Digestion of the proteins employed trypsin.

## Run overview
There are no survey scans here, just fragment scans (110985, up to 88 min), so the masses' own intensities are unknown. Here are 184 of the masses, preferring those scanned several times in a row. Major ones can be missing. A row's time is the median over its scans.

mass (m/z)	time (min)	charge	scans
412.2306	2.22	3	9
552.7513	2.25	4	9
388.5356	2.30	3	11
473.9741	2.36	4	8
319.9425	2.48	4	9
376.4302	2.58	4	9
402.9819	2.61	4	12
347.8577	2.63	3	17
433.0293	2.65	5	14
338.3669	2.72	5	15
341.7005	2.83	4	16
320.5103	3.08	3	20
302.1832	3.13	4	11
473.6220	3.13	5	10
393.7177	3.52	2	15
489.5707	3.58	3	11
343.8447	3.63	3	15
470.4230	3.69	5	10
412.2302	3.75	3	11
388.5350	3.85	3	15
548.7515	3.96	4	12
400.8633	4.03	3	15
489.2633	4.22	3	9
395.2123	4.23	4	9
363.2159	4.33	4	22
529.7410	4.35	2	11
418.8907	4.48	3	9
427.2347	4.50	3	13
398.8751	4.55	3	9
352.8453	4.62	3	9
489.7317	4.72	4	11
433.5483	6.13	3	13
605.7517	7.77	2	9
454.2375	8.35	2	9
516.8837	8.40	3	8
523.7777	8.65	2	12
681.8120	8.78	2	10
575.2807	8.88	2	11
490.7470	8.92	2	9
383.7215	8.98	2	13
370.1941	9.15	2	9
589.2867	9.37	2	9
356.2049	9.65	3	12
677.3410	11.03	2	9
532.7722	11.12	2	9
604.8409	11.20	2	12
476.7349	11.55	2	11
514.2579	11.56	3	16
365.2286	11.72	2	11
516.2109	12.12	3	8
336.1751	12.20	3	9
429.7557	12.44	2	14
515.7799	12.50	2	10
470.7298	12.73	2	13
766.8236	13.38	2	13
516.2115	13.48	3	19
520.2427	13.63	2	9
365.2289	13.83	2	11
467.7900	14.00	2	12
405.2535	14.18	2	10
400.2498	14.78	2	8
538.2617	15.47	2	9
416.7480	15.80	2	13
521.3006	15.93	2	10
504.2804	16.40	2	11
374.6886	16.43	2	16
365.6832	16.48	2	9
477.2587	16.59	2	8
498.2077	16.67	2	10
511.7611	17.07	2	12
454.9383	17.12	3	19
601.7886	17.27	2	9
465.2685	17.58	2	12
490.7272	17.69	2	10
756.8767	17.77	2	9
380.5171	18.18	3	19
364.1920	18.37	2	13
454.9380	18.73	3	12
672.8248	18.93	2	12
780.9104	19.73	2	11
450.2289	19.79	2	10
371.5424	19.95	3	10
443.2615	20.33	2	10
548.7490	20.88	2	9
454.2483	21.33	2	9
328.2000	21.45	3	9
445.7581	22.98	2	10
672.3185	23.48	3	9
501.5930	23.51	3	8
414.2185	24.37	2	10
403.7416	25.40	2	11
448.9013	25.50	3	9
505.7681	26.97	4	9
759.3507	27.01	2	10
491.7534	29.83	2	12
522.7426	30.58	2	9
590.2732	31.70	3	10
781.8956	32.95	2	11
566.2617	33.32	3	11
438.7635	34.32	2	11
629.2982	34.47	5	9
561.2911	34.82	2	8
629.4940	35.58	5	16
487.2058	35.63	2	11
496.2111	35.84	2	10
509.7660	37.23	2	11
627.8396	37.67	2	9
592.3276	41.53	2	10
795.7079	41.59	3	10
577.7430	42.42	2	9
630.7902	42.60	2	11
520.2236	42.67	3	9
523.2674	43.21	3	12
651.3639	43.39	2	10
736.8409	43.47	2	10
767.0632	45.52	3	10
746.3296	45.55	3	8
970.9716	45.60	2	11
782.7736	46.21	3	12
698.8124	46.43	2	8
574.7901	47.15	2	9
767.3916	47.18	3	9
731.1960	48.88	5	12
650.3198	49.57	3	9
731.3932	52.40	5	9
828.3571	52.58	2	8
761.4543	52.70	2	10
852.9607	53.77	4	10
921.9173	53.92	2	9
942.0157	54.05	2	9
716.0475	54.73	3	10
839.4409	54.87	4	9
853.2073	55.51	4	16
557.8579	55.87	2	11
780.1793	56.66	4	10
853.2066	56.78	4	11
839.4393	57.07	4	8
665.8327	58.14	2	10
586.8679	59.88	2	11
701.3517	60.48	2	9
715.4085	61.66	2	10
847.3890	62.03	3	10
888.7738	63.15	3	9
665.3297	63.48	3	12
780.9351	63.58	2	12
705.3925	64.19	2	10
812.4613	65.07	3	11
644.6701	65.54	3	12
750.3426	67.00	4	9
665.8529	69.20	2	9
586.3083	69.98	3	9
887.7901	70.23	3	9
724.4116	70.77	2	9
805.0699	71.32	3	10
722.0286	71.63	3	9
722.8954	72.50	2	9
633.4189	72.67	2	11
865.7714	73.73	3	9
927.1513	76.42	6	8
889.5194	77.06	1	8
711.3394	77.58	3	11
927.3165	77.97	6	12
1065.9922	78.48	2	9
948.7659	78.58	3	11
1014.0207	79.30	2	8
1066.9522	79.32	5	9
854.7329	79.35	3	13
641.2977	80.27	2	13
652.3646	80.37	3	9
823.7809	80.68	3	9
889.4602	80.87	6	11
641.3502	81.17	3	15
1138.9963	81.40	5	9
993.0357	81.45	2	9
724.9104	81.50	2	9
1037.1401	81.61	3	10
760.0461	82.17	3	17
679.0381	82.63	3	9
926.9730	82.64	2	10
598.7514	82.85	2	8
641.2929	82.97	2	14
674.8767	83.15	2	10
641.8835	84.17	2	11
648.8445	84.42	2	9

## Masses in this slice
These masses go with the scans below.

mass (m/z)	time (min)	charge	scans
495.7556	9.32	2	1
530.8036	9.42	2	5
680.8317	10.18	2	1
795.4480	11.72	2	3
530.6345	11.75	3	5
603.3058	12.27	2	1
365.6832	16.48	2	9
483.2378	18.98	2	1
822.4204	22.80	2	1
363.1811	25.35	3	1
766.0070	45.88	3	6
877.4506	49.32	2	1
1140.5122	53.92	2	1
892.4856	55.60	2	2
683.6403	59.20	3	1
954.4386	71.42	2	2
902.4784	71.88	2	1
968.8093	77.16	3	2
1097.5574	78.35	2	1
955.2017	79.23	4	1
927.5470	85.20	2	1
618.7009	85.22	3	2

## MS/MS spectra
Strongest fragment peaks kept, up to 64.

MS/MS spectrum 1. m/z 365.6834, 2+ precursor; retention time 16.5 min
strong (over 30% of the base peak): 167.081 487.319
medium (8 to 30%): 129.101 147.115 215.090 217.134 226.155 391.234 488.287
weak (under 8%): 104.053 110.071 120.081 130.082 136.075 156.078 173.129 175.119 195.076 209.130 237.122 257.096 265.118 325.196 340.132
Leading candidate: unknown

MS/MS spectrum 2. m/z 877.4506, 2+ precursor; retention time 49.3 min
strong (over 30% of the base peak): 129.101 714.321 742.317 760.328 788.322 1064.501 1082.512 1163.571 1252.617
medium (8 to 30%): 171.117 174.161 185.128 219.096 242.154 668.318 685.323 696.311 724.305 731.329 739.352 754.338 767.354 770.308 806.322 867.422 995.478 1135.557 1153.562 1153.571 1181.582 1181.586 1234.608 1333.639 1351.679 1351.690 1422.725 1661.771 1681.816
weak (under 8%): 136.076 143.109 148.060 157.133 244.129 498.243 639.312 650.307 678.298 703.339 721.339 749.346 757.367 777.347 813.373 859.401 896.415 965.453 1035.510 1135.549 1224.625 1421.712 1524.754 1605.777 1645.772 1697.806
Leading candidate: VSISHDDLQSVAVAIAE, probability 99%
Annotation: {"148.060": "y1", "219.096": "y2", "639.312": "b6", "754.338": "b7", "867.422": "b8", "995.478": "b9", "498.243": "b9++", "1082.512": "b10", "1181.582": "b11", "1252.617": "b12", "1351.690": "b13", "1422.725": "b14", "1064.501": "b10-H2O", "1163.571": "b11-H2O", "1234.608": "b12-H2O", "1224.625": "a12", "157.133": "int. AI-CO", "185.128": "int. AI"}

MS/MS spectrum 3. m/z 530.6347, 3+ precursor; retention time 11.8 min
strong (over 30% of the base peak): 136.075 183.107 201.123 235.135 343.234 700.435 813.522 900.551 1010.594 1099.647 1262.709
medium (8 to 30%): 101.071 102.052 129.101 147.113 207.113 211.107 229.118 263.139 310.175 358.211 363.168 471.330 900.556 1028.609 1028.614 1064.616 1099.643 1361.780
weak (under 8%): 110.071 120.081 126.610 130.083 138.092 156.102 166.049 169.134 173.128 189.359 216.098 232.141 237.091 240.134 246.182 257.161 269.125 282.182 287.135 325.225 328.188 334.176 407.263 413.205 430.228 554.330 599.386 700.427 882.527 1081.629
Leading candidate: EVVYAQSITQKPVK, probability 99%
Annotation: {"147.113": "y1", "246.182": "y2", "343.234": "y3", "471.330": "y4", "599.386": "y5", "700.435": "y6", "813.522": "y7", "407.263": "y7++", "900.551": "y8", "1028.609": "y9", "1099.647": "y10", "1262.709": "y11", "1361.780": "y12", "229.118": "b2", "328.188": "b3", "129.101": "y1-H2O", "325.225": "y3-H2O", "1010.594": "y9-H2O", "1081.629": "y10-H2O", "211.107": "b2-H2O", "310.175": "b3-H2O", "201.123": "a2", "216.098": "int. QS", "257.161": "int. QK", "263.139": "int. VY", "269.125": "int. AQS-H2O", "287.135": "int. AQS", "334.176": "int. VYA", "358.211": "int. TQK", "363.168": "int. YAQ", "430.228": "int. QSIT", "101.071": "immonium Q", "136.075": "immonium Y"}

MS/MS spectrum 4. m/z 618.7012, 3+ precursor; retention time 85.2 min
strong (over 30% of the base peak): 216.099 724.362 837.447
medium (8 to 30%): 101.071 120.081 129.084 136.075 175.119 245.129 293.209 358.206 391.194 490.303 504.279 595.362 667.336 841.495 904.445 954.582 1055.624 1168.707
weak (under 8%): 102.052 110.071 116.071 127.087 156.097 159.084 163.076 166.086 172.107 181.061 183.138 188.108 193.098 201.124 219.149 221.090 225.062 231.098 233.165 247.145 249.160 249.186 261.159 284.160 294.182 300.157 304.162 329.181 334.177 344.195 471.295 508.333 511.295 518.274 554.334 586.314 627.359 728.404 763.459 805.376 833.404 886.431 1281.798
Leading candidate: TNIPFLLTLLTHPVFK, probability 99%
Annotation: {"294.182": "y2", "490.303": "y4", "627.359": "y5", "728.404": "y6", "841.495": "y7", "954.582": "y8", "1055.624": "y9", "1168.707": "y10", "1281.798": "y11", "763.459": "y13++", "216.099": "b2", "329.181": "b3", "344.195": "int. PVF", "471.295": "int. IPFL", "110.071": "immonium H", "120.081": "immonium F"}

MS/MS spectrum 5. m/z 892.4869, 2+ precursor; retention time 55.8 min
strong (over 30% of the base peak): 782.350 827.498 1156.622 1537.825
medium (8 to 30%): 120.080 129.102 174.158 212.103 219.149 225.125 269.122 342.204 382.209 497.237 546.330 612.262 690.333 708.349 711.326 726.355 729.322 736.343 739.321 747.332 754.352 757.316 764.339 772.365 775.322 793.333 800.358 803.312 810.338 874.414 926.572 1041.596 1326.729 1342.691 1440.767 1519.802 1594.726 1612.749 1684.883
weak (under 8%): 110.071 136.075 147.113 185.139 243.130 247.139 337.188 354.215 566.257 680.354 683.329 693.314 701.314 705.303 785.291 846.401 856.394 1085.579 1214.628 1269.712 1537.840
Leading candidate: VFPNGLDDVPALTQGIK, probability 99%
Annotation: {"147.113": "y1", "546.330": "y5", "827.498": "y8", "926.572": "y9", "1041.596": "y10", "1156.622": "y11", "1269.712": "y12", "1326.729": "y13", "1440.767": "y14", "1537.825": "y15", "1684.883": "y16", "247.139": "b2", "129.102": "y1-H2O", "1519.802": "y15-H2O", "726.355": "b7-NH3", "219.149": "a2", "212.103": "int. PN", "382.209": "int. PNGL", "497.237": "int. PNGLD", "612.262": "int. PNGLDD", "120.080": "immonium F"}

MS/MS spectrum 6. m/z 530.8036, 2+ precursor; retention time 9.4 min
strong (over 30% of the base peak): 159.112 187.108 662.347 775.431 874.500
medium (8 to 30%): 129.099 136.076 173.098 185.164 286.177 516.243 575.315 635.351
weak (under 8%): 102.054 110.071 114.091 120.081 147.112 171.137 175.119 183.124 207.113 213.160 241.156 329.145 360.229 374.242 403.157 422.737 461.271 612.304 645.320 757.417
Leading candidate: SVVLSNSNIK, probability 99%
Annotation: {"147.112": "y1", "374.242": "y3", "461.271": "y4", "575.315": "y5", "662.347": "y6", "775.431": "y7", "874.500": "y8", "187.108": "b2", "286.177": "b3", "645.320": "y6-NH3", "757.417": "y7-H2O", "159.112": "a2", "185.164": "int. VL-CO", "213.160": "int. VL", "403.157": "int. SNSN"}

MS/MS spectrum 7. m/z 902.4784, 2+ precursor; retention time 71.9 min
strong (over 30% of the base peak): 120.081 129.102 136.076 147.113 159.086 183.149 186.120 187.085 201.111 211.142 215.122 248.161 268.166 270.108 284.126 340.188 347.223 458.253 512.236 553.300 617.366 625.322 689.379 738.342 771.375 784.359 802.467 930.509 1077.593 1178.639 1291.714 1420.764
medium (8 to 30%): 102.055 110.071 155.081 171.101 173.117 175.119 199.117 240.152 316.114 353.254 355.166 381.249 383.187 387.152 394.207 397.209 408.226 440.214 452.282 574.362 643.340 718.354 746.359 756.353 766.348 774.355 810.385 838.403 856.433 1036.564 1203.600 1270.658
Leading candidate: GDPLELTFQLDNIVTK picked at isotope +1, probability 99%
Annotation: {"147.113": "y1", "248.161": "y2", "347.223": "y3", "574.362": "y5", "689.379": "y6", "802.467": "y7", "930.509": "y8", "1077.593": "y9", "1178.639": "y10", "1291.714": "y11", "1420.764": "y12", "270.108": "b3", "383.187": "b4", "512.236": "b5", "625.322": "b6", "129.102": "y1-H2O", "340.188": "int. PLE", "102.055": "immonium E", "120.081": "immonium F"}

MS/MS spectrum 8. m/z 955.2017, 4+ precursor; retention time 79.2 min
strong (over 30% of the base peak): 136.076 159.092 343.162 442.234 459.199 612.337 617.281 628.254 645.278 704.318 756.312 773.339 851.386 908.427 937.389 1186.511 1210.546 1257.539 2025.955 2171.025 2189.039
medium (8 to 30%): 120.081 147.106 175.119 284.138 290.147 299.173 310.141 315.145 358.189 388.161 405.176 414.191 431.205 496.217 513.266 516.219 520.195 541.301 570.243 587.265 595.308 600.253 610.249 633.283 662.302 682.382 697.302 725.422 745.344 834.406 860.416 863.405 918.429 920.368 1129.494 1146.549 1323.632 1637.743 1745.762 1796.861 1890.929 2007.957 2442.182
Leading candidate: QGISLTNYWSLTHPSEPNYLASVAGDYFALDDDR picked at isotope +2, probability 85%
Annotation: {"175.119": "y1", "290.147": "y2", "405.176": "y3", "520.195": "y4", "633.283": "y5", "704.318": "y6", "851.386": "y7", "1129.494": "y9", "1186.511": "y10", "1257.539": "y11", "918.429": "y25+++", "908.427": "y32++++", "299.173": "b3", "2025.955": "b18", "2189.039": "b19", "860.416": "b8-NH3", "834.406": "b15-H2O++", "1796.861": "b16-H2O", "2007.957": "b18-H2O", "2171.025": "b19-H2O", "2442.182": "b22-H2O", "343.162": "int. VAGD", "120.081": "immonium F", "136.076": "immonium Y", "159.092": "immonium W"}

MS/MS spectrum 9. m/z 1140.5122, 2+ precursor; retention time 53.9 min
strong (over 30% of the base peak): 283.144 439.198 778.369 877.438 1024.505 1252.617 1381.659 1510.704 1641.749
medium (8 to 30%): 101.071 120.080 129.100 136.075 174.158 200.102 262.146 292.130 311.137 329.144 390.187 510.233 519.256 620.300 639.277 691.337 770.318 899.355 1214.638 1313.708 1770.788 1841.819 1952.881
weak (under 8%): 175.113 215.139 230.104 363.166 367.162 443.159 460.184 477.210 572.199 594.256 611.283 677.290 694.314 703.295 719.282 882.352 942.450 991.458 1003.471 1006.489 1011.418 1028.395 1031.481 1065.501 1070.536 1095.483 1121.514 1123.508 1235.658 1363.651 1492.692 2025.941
Leading candidate: FYQAEMEELDFVSATEQSR, probability 99%
Annotation: {"519.256": "y4", "620.300": "y5", "691.337": "y6", "778.369": "y7", "877.438": "y8", "1024.505": "y9", "1252.617": "y11", "1381.659": "y12", "1510.704": "y13", "1641.749": "y14", "1770.788": "y15", "1841.819": "y16", "311.137": "b2", "439.198": "b3", "510.233": "b4", "639.277": "b5", "770.318": "b6", "899.355": "b7", "1028.395": "b8", "1006.489": "y9-H2O", "1121.514": "y10-H2O", "1363.651": "y12-H2O", "1492.692": "y13-H2O", "283.144": "a2", "611.283": "a5", "200.102": "int. QA", "292.130": "int. YQ", "329.144": "int. QAE", "363.166": "int. YQA", "460.184": "int. QAEM", "101.071": "immonium Q", "120.080": "immonium F", "136.075": "immonium Y"}

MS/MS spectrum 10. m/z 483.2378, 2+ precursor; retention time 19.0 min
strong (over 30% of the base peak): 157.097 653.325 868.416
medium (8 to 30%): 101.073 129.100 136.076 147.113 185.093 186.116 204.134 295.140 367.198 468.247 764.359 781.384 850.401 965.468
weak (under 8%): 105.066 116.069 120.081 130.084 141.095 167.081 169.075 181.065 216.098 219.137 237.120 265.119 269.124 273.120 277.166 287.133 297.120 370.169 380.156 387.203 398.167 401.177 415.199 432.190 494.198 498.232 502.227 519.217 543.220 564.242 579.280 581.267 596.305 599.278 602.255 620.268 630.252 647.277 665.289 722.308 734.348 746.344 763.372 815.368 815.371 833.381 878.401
Leading candidate: PSQGQTYGK, probability 99%
Annotation: {"147.113": "y1", "204.134": "y2", "367.198": "y3", "468.247": "y4", "596.305": "y5", "653.325": "y6", "781.384": "y7", "868.416": "y8", "185.093": "b2", "370.169": "b4", "498.232": "b5", "599.278": "b6", "130.084": "y1-NH3", "579.280": "y5-NH3", "763.372": "y7-H2O", "764.359": "y7-NH3", "850.401": "y8-H2O", "167.081": "b2-H2O", "295.140": "b3-H2O", "581.267": "b6-H2O", "157.097": "a2", "965.468": "precursor", "216.098": "int. SQ", "265.119": "int. TY", "269.124": "int. GQT-H2O", "273.120": "int. SQG", "287.133": "int. GQT", "401.177": "int. SQGQ", "101.073": "immonium Q", "136.076": "immonium Y"}

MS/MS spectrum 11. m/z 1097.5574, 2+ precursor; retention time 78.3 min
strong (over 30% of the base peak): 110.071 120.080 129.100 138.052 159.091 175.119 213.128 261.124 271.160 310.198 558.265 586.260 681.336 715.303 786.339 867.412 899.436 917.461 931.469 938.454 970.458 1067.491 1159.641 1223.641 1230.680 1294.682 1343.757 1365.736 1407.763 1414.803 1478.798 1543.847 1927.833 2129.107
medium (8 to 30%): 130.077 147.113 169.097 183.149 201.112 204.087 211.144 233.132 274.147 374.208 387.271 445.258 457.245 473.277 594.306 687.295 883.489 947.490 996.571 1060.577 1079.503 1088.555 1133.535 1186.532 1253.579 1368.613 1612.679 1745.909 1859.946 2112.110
Leading candidate: SFVDHEALAYLM[+15.9949]LANDLVR picked at isotope +1, probability 99%
Annotation: {"175.119": "y1", "387.271": "y3", "947.490": "y8", "1060.577": "y9", "1223.641": "y10", "1294.682": "y11", "1407.763": "y12", "1478.798": "y13", "1859.946": "y16", "586.260": "b5", "715.303": "b6", "786.339": "b7", "899.436": "b8", "970.458": "b9", "1133.535": "b10", "1159.641": "y10-CH4SO", "1230.680": "y11-CH4SO", "1343.757": "y12-CH4SO", "1414.803": "y13-CH4SO", "1543.847": "y14-CH4SO", "558.265": "b10-H2O++", "374.208": "int. LM[+15.9949]L", "110.071": "immonium H", "120.080": "immonium F"}

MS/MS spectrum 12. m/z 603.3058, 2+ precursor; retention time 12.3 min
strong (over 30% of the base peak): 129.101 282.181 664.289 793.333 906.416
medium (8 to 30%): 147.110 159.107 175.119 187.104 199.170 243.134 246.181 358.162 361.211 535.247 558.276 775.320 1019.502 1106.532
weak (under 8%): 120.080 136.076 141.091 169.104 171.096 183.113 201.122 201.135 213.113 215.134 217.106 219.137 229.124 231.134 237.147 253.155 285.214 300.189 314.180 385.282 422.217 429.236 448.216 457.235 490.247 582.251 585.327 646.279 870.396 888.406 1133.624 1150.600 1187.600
Leading candidate: VSIIEESSGER, probability 99%
Annotation: {"175.119": "y1", "448.216": "y4", "535.247": "y5", "664.289": "y6", "793.333": "y7", "906.416": "y8", "1019.502": "y9", "1106.532": "y10", "300.189": "b3", "646.279": "y6-H2O", "775.320": "y7-H2O", "888.406": "y8-H2O", "282.181": "b3-H2O", "183.113": "int. SI-H2O", "201.122": "int. SI", "243.134": "int. IE"}

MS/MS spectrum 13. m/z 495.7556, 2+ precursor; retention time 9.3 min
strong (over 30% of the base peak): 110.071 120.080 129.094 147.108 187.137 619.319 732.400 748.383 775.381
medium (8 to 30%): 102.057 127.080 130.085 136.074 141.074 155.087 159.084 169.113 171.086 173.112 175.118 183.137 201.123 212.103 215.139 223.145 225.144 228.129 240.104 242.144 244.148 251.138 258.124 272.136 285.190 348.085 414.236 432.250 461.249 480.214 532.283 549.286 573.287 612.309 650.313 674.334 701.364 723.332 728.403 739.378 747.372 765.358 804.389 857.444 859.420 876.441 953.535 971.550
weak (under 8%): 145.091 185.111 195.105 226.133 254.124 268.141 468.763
Leading candidate: EQLSAANTR picked at isotope +1, probability 90%
Annotation: {"175.118": "y1", "461.249": "y4", "532.283": "y5", "619.319": "y6", "732.400": "y7", "102.057": "a1"}

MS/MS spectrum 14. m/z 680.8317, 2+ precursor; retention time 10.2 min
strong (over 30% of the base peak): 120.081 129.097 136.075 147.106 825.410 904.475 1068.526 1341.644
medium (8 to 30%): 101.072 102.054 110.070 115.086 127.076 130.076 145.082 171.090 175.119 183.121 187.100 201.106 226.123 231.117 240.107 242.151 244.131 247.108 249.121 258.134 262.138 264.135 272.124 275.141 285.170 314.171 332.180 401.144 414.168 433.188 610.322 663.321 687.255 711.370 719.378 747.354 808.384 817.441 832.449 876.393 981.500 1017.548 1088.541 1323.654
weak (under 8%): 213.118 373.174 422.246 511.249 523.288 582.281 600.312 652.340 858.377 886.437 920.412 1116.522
Leading candidate: QYSGVNTSTFQK picked at isotope +1, probability 99%
Annotation: {"422.246": "y3", "523.288": "y4", "610.322": "y5", "711.370": "y6", "825.410": "y7", "981.500": "y9", "1068.526": "y10", "808.384": "y7-NH3", "920.412": "b9-H2O", "101.072": "a1", "264.135": "a2", "244.131": "int. SGV", "120.081": "immonium F", "136.075": "immonium Y"}

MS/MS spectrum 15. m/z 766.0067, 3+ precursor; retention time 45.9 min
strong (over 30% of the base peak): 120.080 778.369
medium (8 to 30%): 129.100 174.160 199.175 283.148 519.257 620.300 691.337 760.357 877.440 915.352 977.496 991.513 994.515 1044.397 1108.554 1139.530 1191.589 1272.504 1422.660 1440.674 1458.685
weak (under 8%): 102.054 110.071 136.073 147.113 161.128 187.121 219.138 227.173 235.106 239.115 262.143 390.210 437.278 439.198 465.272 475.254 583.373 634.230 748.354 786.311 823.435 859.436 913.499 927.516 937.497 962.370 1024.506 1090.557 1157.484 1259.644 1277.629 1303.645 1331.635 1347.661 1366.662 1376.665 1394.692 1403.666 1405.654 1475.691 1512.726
Against scan 9, the neutral mass is about 15.99 Da heavier. Shared peaks include scan 9's b3, y4, y5, y6, y7, y8 and y9. Shifted by that mass: scan 9's b6 to 786.311, b7 to 915.352, b8 to 1044.397.
Leading candidate: FYQAEM[+15.9949]EELDFVSATEQSR, probability 99%
Annotation: {"390.210": "y3", "519.257": "y4", "620.300": "y5", "691.337": "y6", "778.369": "y7", "877.440": "y8", "1024.506": "y9", "1139.530": "y10", "439.198": "b3", "786.311": "b6", "915.352": "b7", "1044.397": "b8", "1157.484": "b9", "1272.504": "b10", "760.357": "y7-H2O", "859.436": "y8-H2O", "283.148": "a2", "475.254": "int. LDFV", "102.054": "immonium E", "120.080": "immonium F", "136.073": "immonium Y"}

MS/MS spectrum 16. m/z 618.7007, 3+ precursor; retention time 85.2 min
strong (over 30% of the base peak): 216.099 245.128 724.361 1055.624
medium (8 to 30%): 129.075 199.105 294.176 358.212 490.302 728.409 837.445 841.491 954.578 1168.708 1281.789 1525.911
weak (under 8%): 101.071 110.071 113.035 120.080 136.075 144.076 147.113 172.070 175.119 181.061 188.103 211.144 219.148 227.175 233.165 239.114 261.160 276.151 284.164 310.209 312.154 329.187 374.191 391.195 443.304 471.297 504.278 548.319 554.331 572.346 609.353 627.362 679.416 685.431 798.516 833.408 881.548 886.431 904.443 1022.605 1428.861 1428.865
The same precursor as scan 4 and at about the same time. The peaks in common include scan 4's y4, y5, y6, y7, y8, y9, y10 and y11.
Leading candidate: TNIPFLLTLLTHPVFK, probability 99%
Annotation: {"147.113": "y1", "490.302": "y4", "627.362": "y5", "728.409": "y6", "841.491": "y7", "954.578": "y8", "1055.624": "y9", "1168.708": "y10", "1281.789": "y11", "1428.861": "y12", "1525.911": "y13", "216.099": "b2", "312.154": "b3-NH3", "188.103": "a2", "211.144": "int. IP", "227.175": "int. LL", "233.165": "int. FL-CO", "239.114": "int. TH", "245.128": "int. PF", "261.160": "int. FL", "358.212": "int. IPF", "471.297": "int. IPFL", "572.346": "int. PFLLT", "685.431": "int. PFLLTL", "110.071": "immonium H", "120.080": "immonium F"}

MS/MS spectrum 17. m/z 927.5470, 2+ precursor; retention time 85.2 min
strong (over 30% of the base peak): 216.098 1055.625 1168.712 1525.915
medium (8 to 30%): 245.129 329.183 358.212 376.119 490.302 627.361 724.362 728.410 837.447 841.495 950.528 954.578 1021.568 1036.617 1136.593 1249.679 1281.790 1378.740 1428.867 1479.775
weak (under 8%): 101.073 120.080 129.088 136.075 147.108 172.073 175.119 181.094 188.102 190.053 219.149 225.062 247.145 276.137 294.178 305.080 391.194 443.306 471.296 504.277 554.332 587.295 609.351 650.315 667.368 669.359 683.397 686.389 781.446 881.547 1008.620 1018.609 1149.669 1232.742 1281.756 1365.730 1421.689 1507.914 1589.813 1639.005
The same neutral mass as scan 16, in a different charge state and at about the same time. Shared peaks include that scan's y6, y7, y8, y9, y10, y11, y12 and y13.
Leading candidate: TNIPFLLTLLTHPVFK, probability 99%
Annotation: {"294.178": "y2", "490.302": "y4", "627.361": "y5", "728.410": "y6", "841.495": "y7", "954.578": "y8", "1055.625": "y9", "1168.712": "y10", "1281.790": "y11", "1428.867": "y12", "1525.915": "y13", "1639.005": "y14", "216.098": "b2", "329.183": "b3", "686.389": "b6", "1507.914": "y13-H2O", "669.359": "b6-NH3", "188.102": "a2", "245.129": "int. PF", "358.212": "int. IPF", "471.296": "int. IPFL", "120.080": "immonium F"}
Probably mixed in: VFQTELDAILGYISER/2 at m/z 927.48, with y1 175.119, b2 247.145, y3 391.194, y4 504.277, y6 724.362, y7 837.447, y8 950.528, y9 1021.568, y10 1136.593, y11 1249.679, y13 1479.775

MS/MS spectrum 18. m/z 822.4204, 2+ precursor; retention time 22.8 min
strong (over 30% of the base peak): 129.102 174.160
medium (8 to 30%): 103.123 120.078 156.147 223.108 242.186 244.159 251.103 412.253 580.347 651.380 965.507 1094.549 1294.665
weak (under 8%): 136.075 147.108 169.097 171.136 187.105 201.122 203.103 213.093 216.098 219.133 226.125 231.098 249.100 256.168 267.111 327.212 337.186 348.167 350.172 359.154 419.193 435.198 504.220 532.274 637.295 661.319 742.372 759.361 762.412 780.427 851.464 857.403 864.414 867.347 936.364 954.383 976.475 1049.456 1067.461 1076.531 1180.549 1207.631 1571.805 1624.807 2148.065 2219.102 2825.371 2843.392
Leading candidate: SYVSLENAEAPAPAPK, probability 99%
Annotation: {"412.253": "y4", "580.347": "y6", "651.380": "y7", "780.427": "y8", "851.464": "y9", "965.507": "y10", "1094.549": "y11", "1207.631": "y12", "1294.665": "y13", "251.103": "b2", "350.172": "b3", "864.414": "b8", "129.102": "y1-H2O", "762.412": "y8-H2O", "1076.531": "y11-H2O", "419.193": "b4-H2O", "532.274": "b5-H2O", "661.319": "b6-H2O", "223.108": "a2", "337.186": "int. APAP", "136.075": "immonium Y"}

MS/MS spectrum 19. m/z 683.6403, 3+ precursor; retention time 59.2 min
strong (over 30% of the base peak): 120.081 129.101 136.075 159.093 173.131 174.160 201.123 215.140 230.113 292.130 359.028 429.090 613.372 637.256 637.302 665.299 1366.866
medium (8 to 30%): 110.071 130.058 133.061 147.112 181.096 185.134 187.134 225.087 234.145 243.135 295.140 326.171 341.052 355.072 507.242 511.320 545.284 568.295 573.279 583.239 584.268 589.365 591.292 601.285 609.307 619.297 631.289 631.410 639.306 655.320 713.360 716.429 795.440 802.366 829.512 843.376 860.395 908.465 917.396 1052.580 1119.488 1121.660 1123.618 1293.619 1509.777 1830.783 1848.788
Leading candidate: SLEDLDKEMADYFEESK, probability 90%
Annotation: {"147.112": "y1", "234.145": "y2", "639.306": "y5", "802.366": "y6", "917.396": "y7", "1119.488": "y9", "1848.788": "y15", "201.123": "b2", "1830.783": "y15-H2O", "173.131": "a2", "120.081": "immonium F", "136.075": "immonium Y"}

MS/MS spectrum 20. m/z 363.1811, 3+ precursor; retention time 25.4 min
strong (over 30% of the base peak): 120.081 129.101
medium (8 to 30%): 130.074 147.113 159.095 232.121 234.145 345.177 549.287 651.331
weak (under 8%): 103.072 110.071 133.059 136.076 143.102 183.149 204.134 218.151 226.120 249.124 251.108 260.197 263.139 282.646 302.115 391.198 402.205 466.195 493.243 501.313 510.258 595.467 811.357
Leading candidate: FKDWFESK picked at isotope +1, probability 99%
Annotation: {"147.113": "y1", "234.145": "y2", "510.258": "y4", "811.357": "y6", "391.198": "b3", "129.101": "y1-H2O", "345.177": "y3-H2O", "130.074": "b2-NH3++", "302.115": "int. DW", "120.081": "immonium F"}

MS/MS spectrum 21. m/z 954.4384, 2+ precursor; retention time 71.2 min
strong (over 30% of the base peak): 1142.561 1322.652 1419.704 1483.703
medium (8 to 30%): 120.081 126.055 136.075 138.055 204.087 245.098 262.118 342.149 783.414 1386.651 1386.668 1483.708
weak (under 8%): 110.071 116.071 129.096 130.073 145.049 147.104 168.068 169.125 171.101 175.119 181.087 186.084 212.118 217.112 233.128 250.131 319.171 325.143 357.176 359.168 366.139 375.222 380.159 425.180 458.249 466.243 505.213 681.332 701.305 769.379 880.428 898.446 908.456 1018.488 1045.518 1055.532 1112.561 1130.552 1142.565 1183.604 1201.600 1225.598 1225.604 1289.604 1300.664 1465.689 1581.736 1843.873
Leading candidate: FNYPPM[+15.9949]PFDGFLFGSR, probability 99%
Annotation: {"175.119": "y1", "319.171": "y3", "466.243": "y4", "783.414": "y7", "898.446": "y8", "1045.518": "y9", "1142.561": "y10", "1289.604": "y11", "1386.651": "y12", "1483.703": "y13", "262.118": "b2", "425.180": "b3", "880.428": "y8-H2O", "1225.598": "y11-CH4SO", "1322.652": "y12-CH4SO", "1419.704": "y13-CH4SO", "1465.689": "y13-H2O", "505.213": "b4-NH3", "342.149": "int. PPM[+15.9949]", "120.081": "immonium F", "136.075": "immonium Y"}

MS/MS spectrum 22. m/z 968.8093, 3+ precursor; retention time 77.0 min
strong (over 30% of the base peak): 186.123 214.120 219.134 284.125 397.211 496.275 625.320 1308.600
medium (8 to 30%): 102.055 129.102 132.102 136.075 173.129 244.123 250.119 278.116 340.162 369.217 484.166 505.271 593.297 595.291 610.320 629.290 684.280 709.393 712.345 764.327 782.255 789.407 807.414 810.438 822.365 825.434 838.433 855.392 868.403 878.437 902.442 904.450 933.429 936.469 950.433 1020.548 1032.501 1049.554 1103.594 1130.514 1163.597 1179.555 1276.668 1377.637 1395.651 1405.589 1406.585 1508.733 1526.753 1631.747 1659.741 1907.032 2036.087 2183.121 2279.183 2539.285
Leading candidate: EDKM[+15.9949]SQMESSIETIINIFHQYSVR picked at isotope +3, probability 50%; alternatively EDKMSQM[+15.9949]ESSIETIINIFHQYSVR picked at isotope +3, probability 30%
Annotation for the leading candidate: {"789.407": "y6", "936.469": "y7", "1049.554": "y8", "1163.597": "y9", "1276.668": "y10", "810.438": "y13++", "1907.032": "y16", "102.055": "a1", "136.075": "immonium Y"}

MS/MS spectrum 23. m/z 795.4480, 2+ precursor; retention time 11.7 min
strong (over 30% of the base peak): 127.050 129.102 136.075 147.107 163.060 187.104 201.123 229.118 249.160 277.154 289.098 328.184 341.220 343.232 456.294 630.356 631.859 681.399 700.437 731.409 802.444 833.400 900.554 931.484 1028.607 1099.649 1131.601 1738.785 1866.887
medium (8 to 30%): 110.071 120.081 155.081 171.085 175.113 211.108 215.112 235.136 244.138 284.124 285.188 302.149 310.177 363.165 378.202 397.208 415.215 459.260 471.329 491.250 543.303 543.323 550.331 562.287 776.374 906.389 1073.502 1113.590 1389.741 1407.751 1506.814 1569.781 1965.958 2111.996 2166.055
Same neutral mass as scan 3, at another charge and at about the same time. The peaks in common include scan 3's b2, b3, y3, y4, y6, y8, y9 and y10.
Leading candidate: EVVYAQSITQKPVK, probability 99%
Annotation: {"343.232": "y3", "471.329": "y4", "700.437": "y6", "900.554": "y8", "1028.607": "y9", "1099.649": "y10", "550.331": "y10++", "631.859": "y11++", "681.399": "y12++", "229.118": "b2", "328.184": "b3", "491.250": "b4", "562.287": "b5", "129.102": "y1-H2O", "211.108": "b2-H2O", "310.177": "b3-H2O", "201.123": "a2", "363.165": "int. YAQ", "136.075": "immonium Y"}

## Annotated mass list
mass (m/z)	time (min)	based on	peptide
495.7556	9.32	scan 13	EQLSAANTR picked at isotope +1
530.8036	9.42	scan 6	SVVLSNSNIK
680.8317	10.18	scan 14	QYSGVNTSTFQK picked at isotope +1
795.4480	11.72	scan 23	EVVYAQSITQKPVK
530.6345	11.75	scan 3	EVVYAQSITQKPVK
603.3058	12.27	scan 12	VSIIEESSGER
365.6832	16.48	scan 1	not assigned
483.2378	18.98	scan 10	PSQGQTYGK
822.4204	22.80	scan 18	SYVSLENAEAPAPAPK
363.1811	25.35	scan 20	FKDWFESK picked at isotope +1
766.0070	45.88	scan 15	FYQAEM[+15.9949]EELDFVSATEQSR
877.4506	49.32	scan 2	VSISHDDLQSVAVAIAE
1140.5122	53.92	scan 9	FYQAEMEELDFVSATEQSR
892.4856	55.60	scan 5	VFPNGLDDVPALTQGIK
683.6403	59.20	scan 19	SLEDLDKEMADYFEESK
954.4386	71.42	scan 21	FNYPPM[+15.9949]PFDGFLFGSR
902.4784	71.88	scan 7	GDPLELTFQLDNIVTK picked at isotope +1
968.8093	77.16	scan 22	EDKM[+15.9949]SQMESSIETIINIFHQYSVR picked at isotope +3 (site uncertain)
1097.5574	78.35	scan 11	SFVDHEALAYLM[+15.9949]LANDLVR picked at isotope +1
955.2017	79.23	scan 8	QGISLTNYWSLTHPSEPNYLASVAGDYFALDDDR picked at isotope +2
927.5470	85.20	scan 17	TNIPFLLTLLTHPVFK
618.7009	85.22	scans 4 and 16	TNIPFLLTLLTHPVFK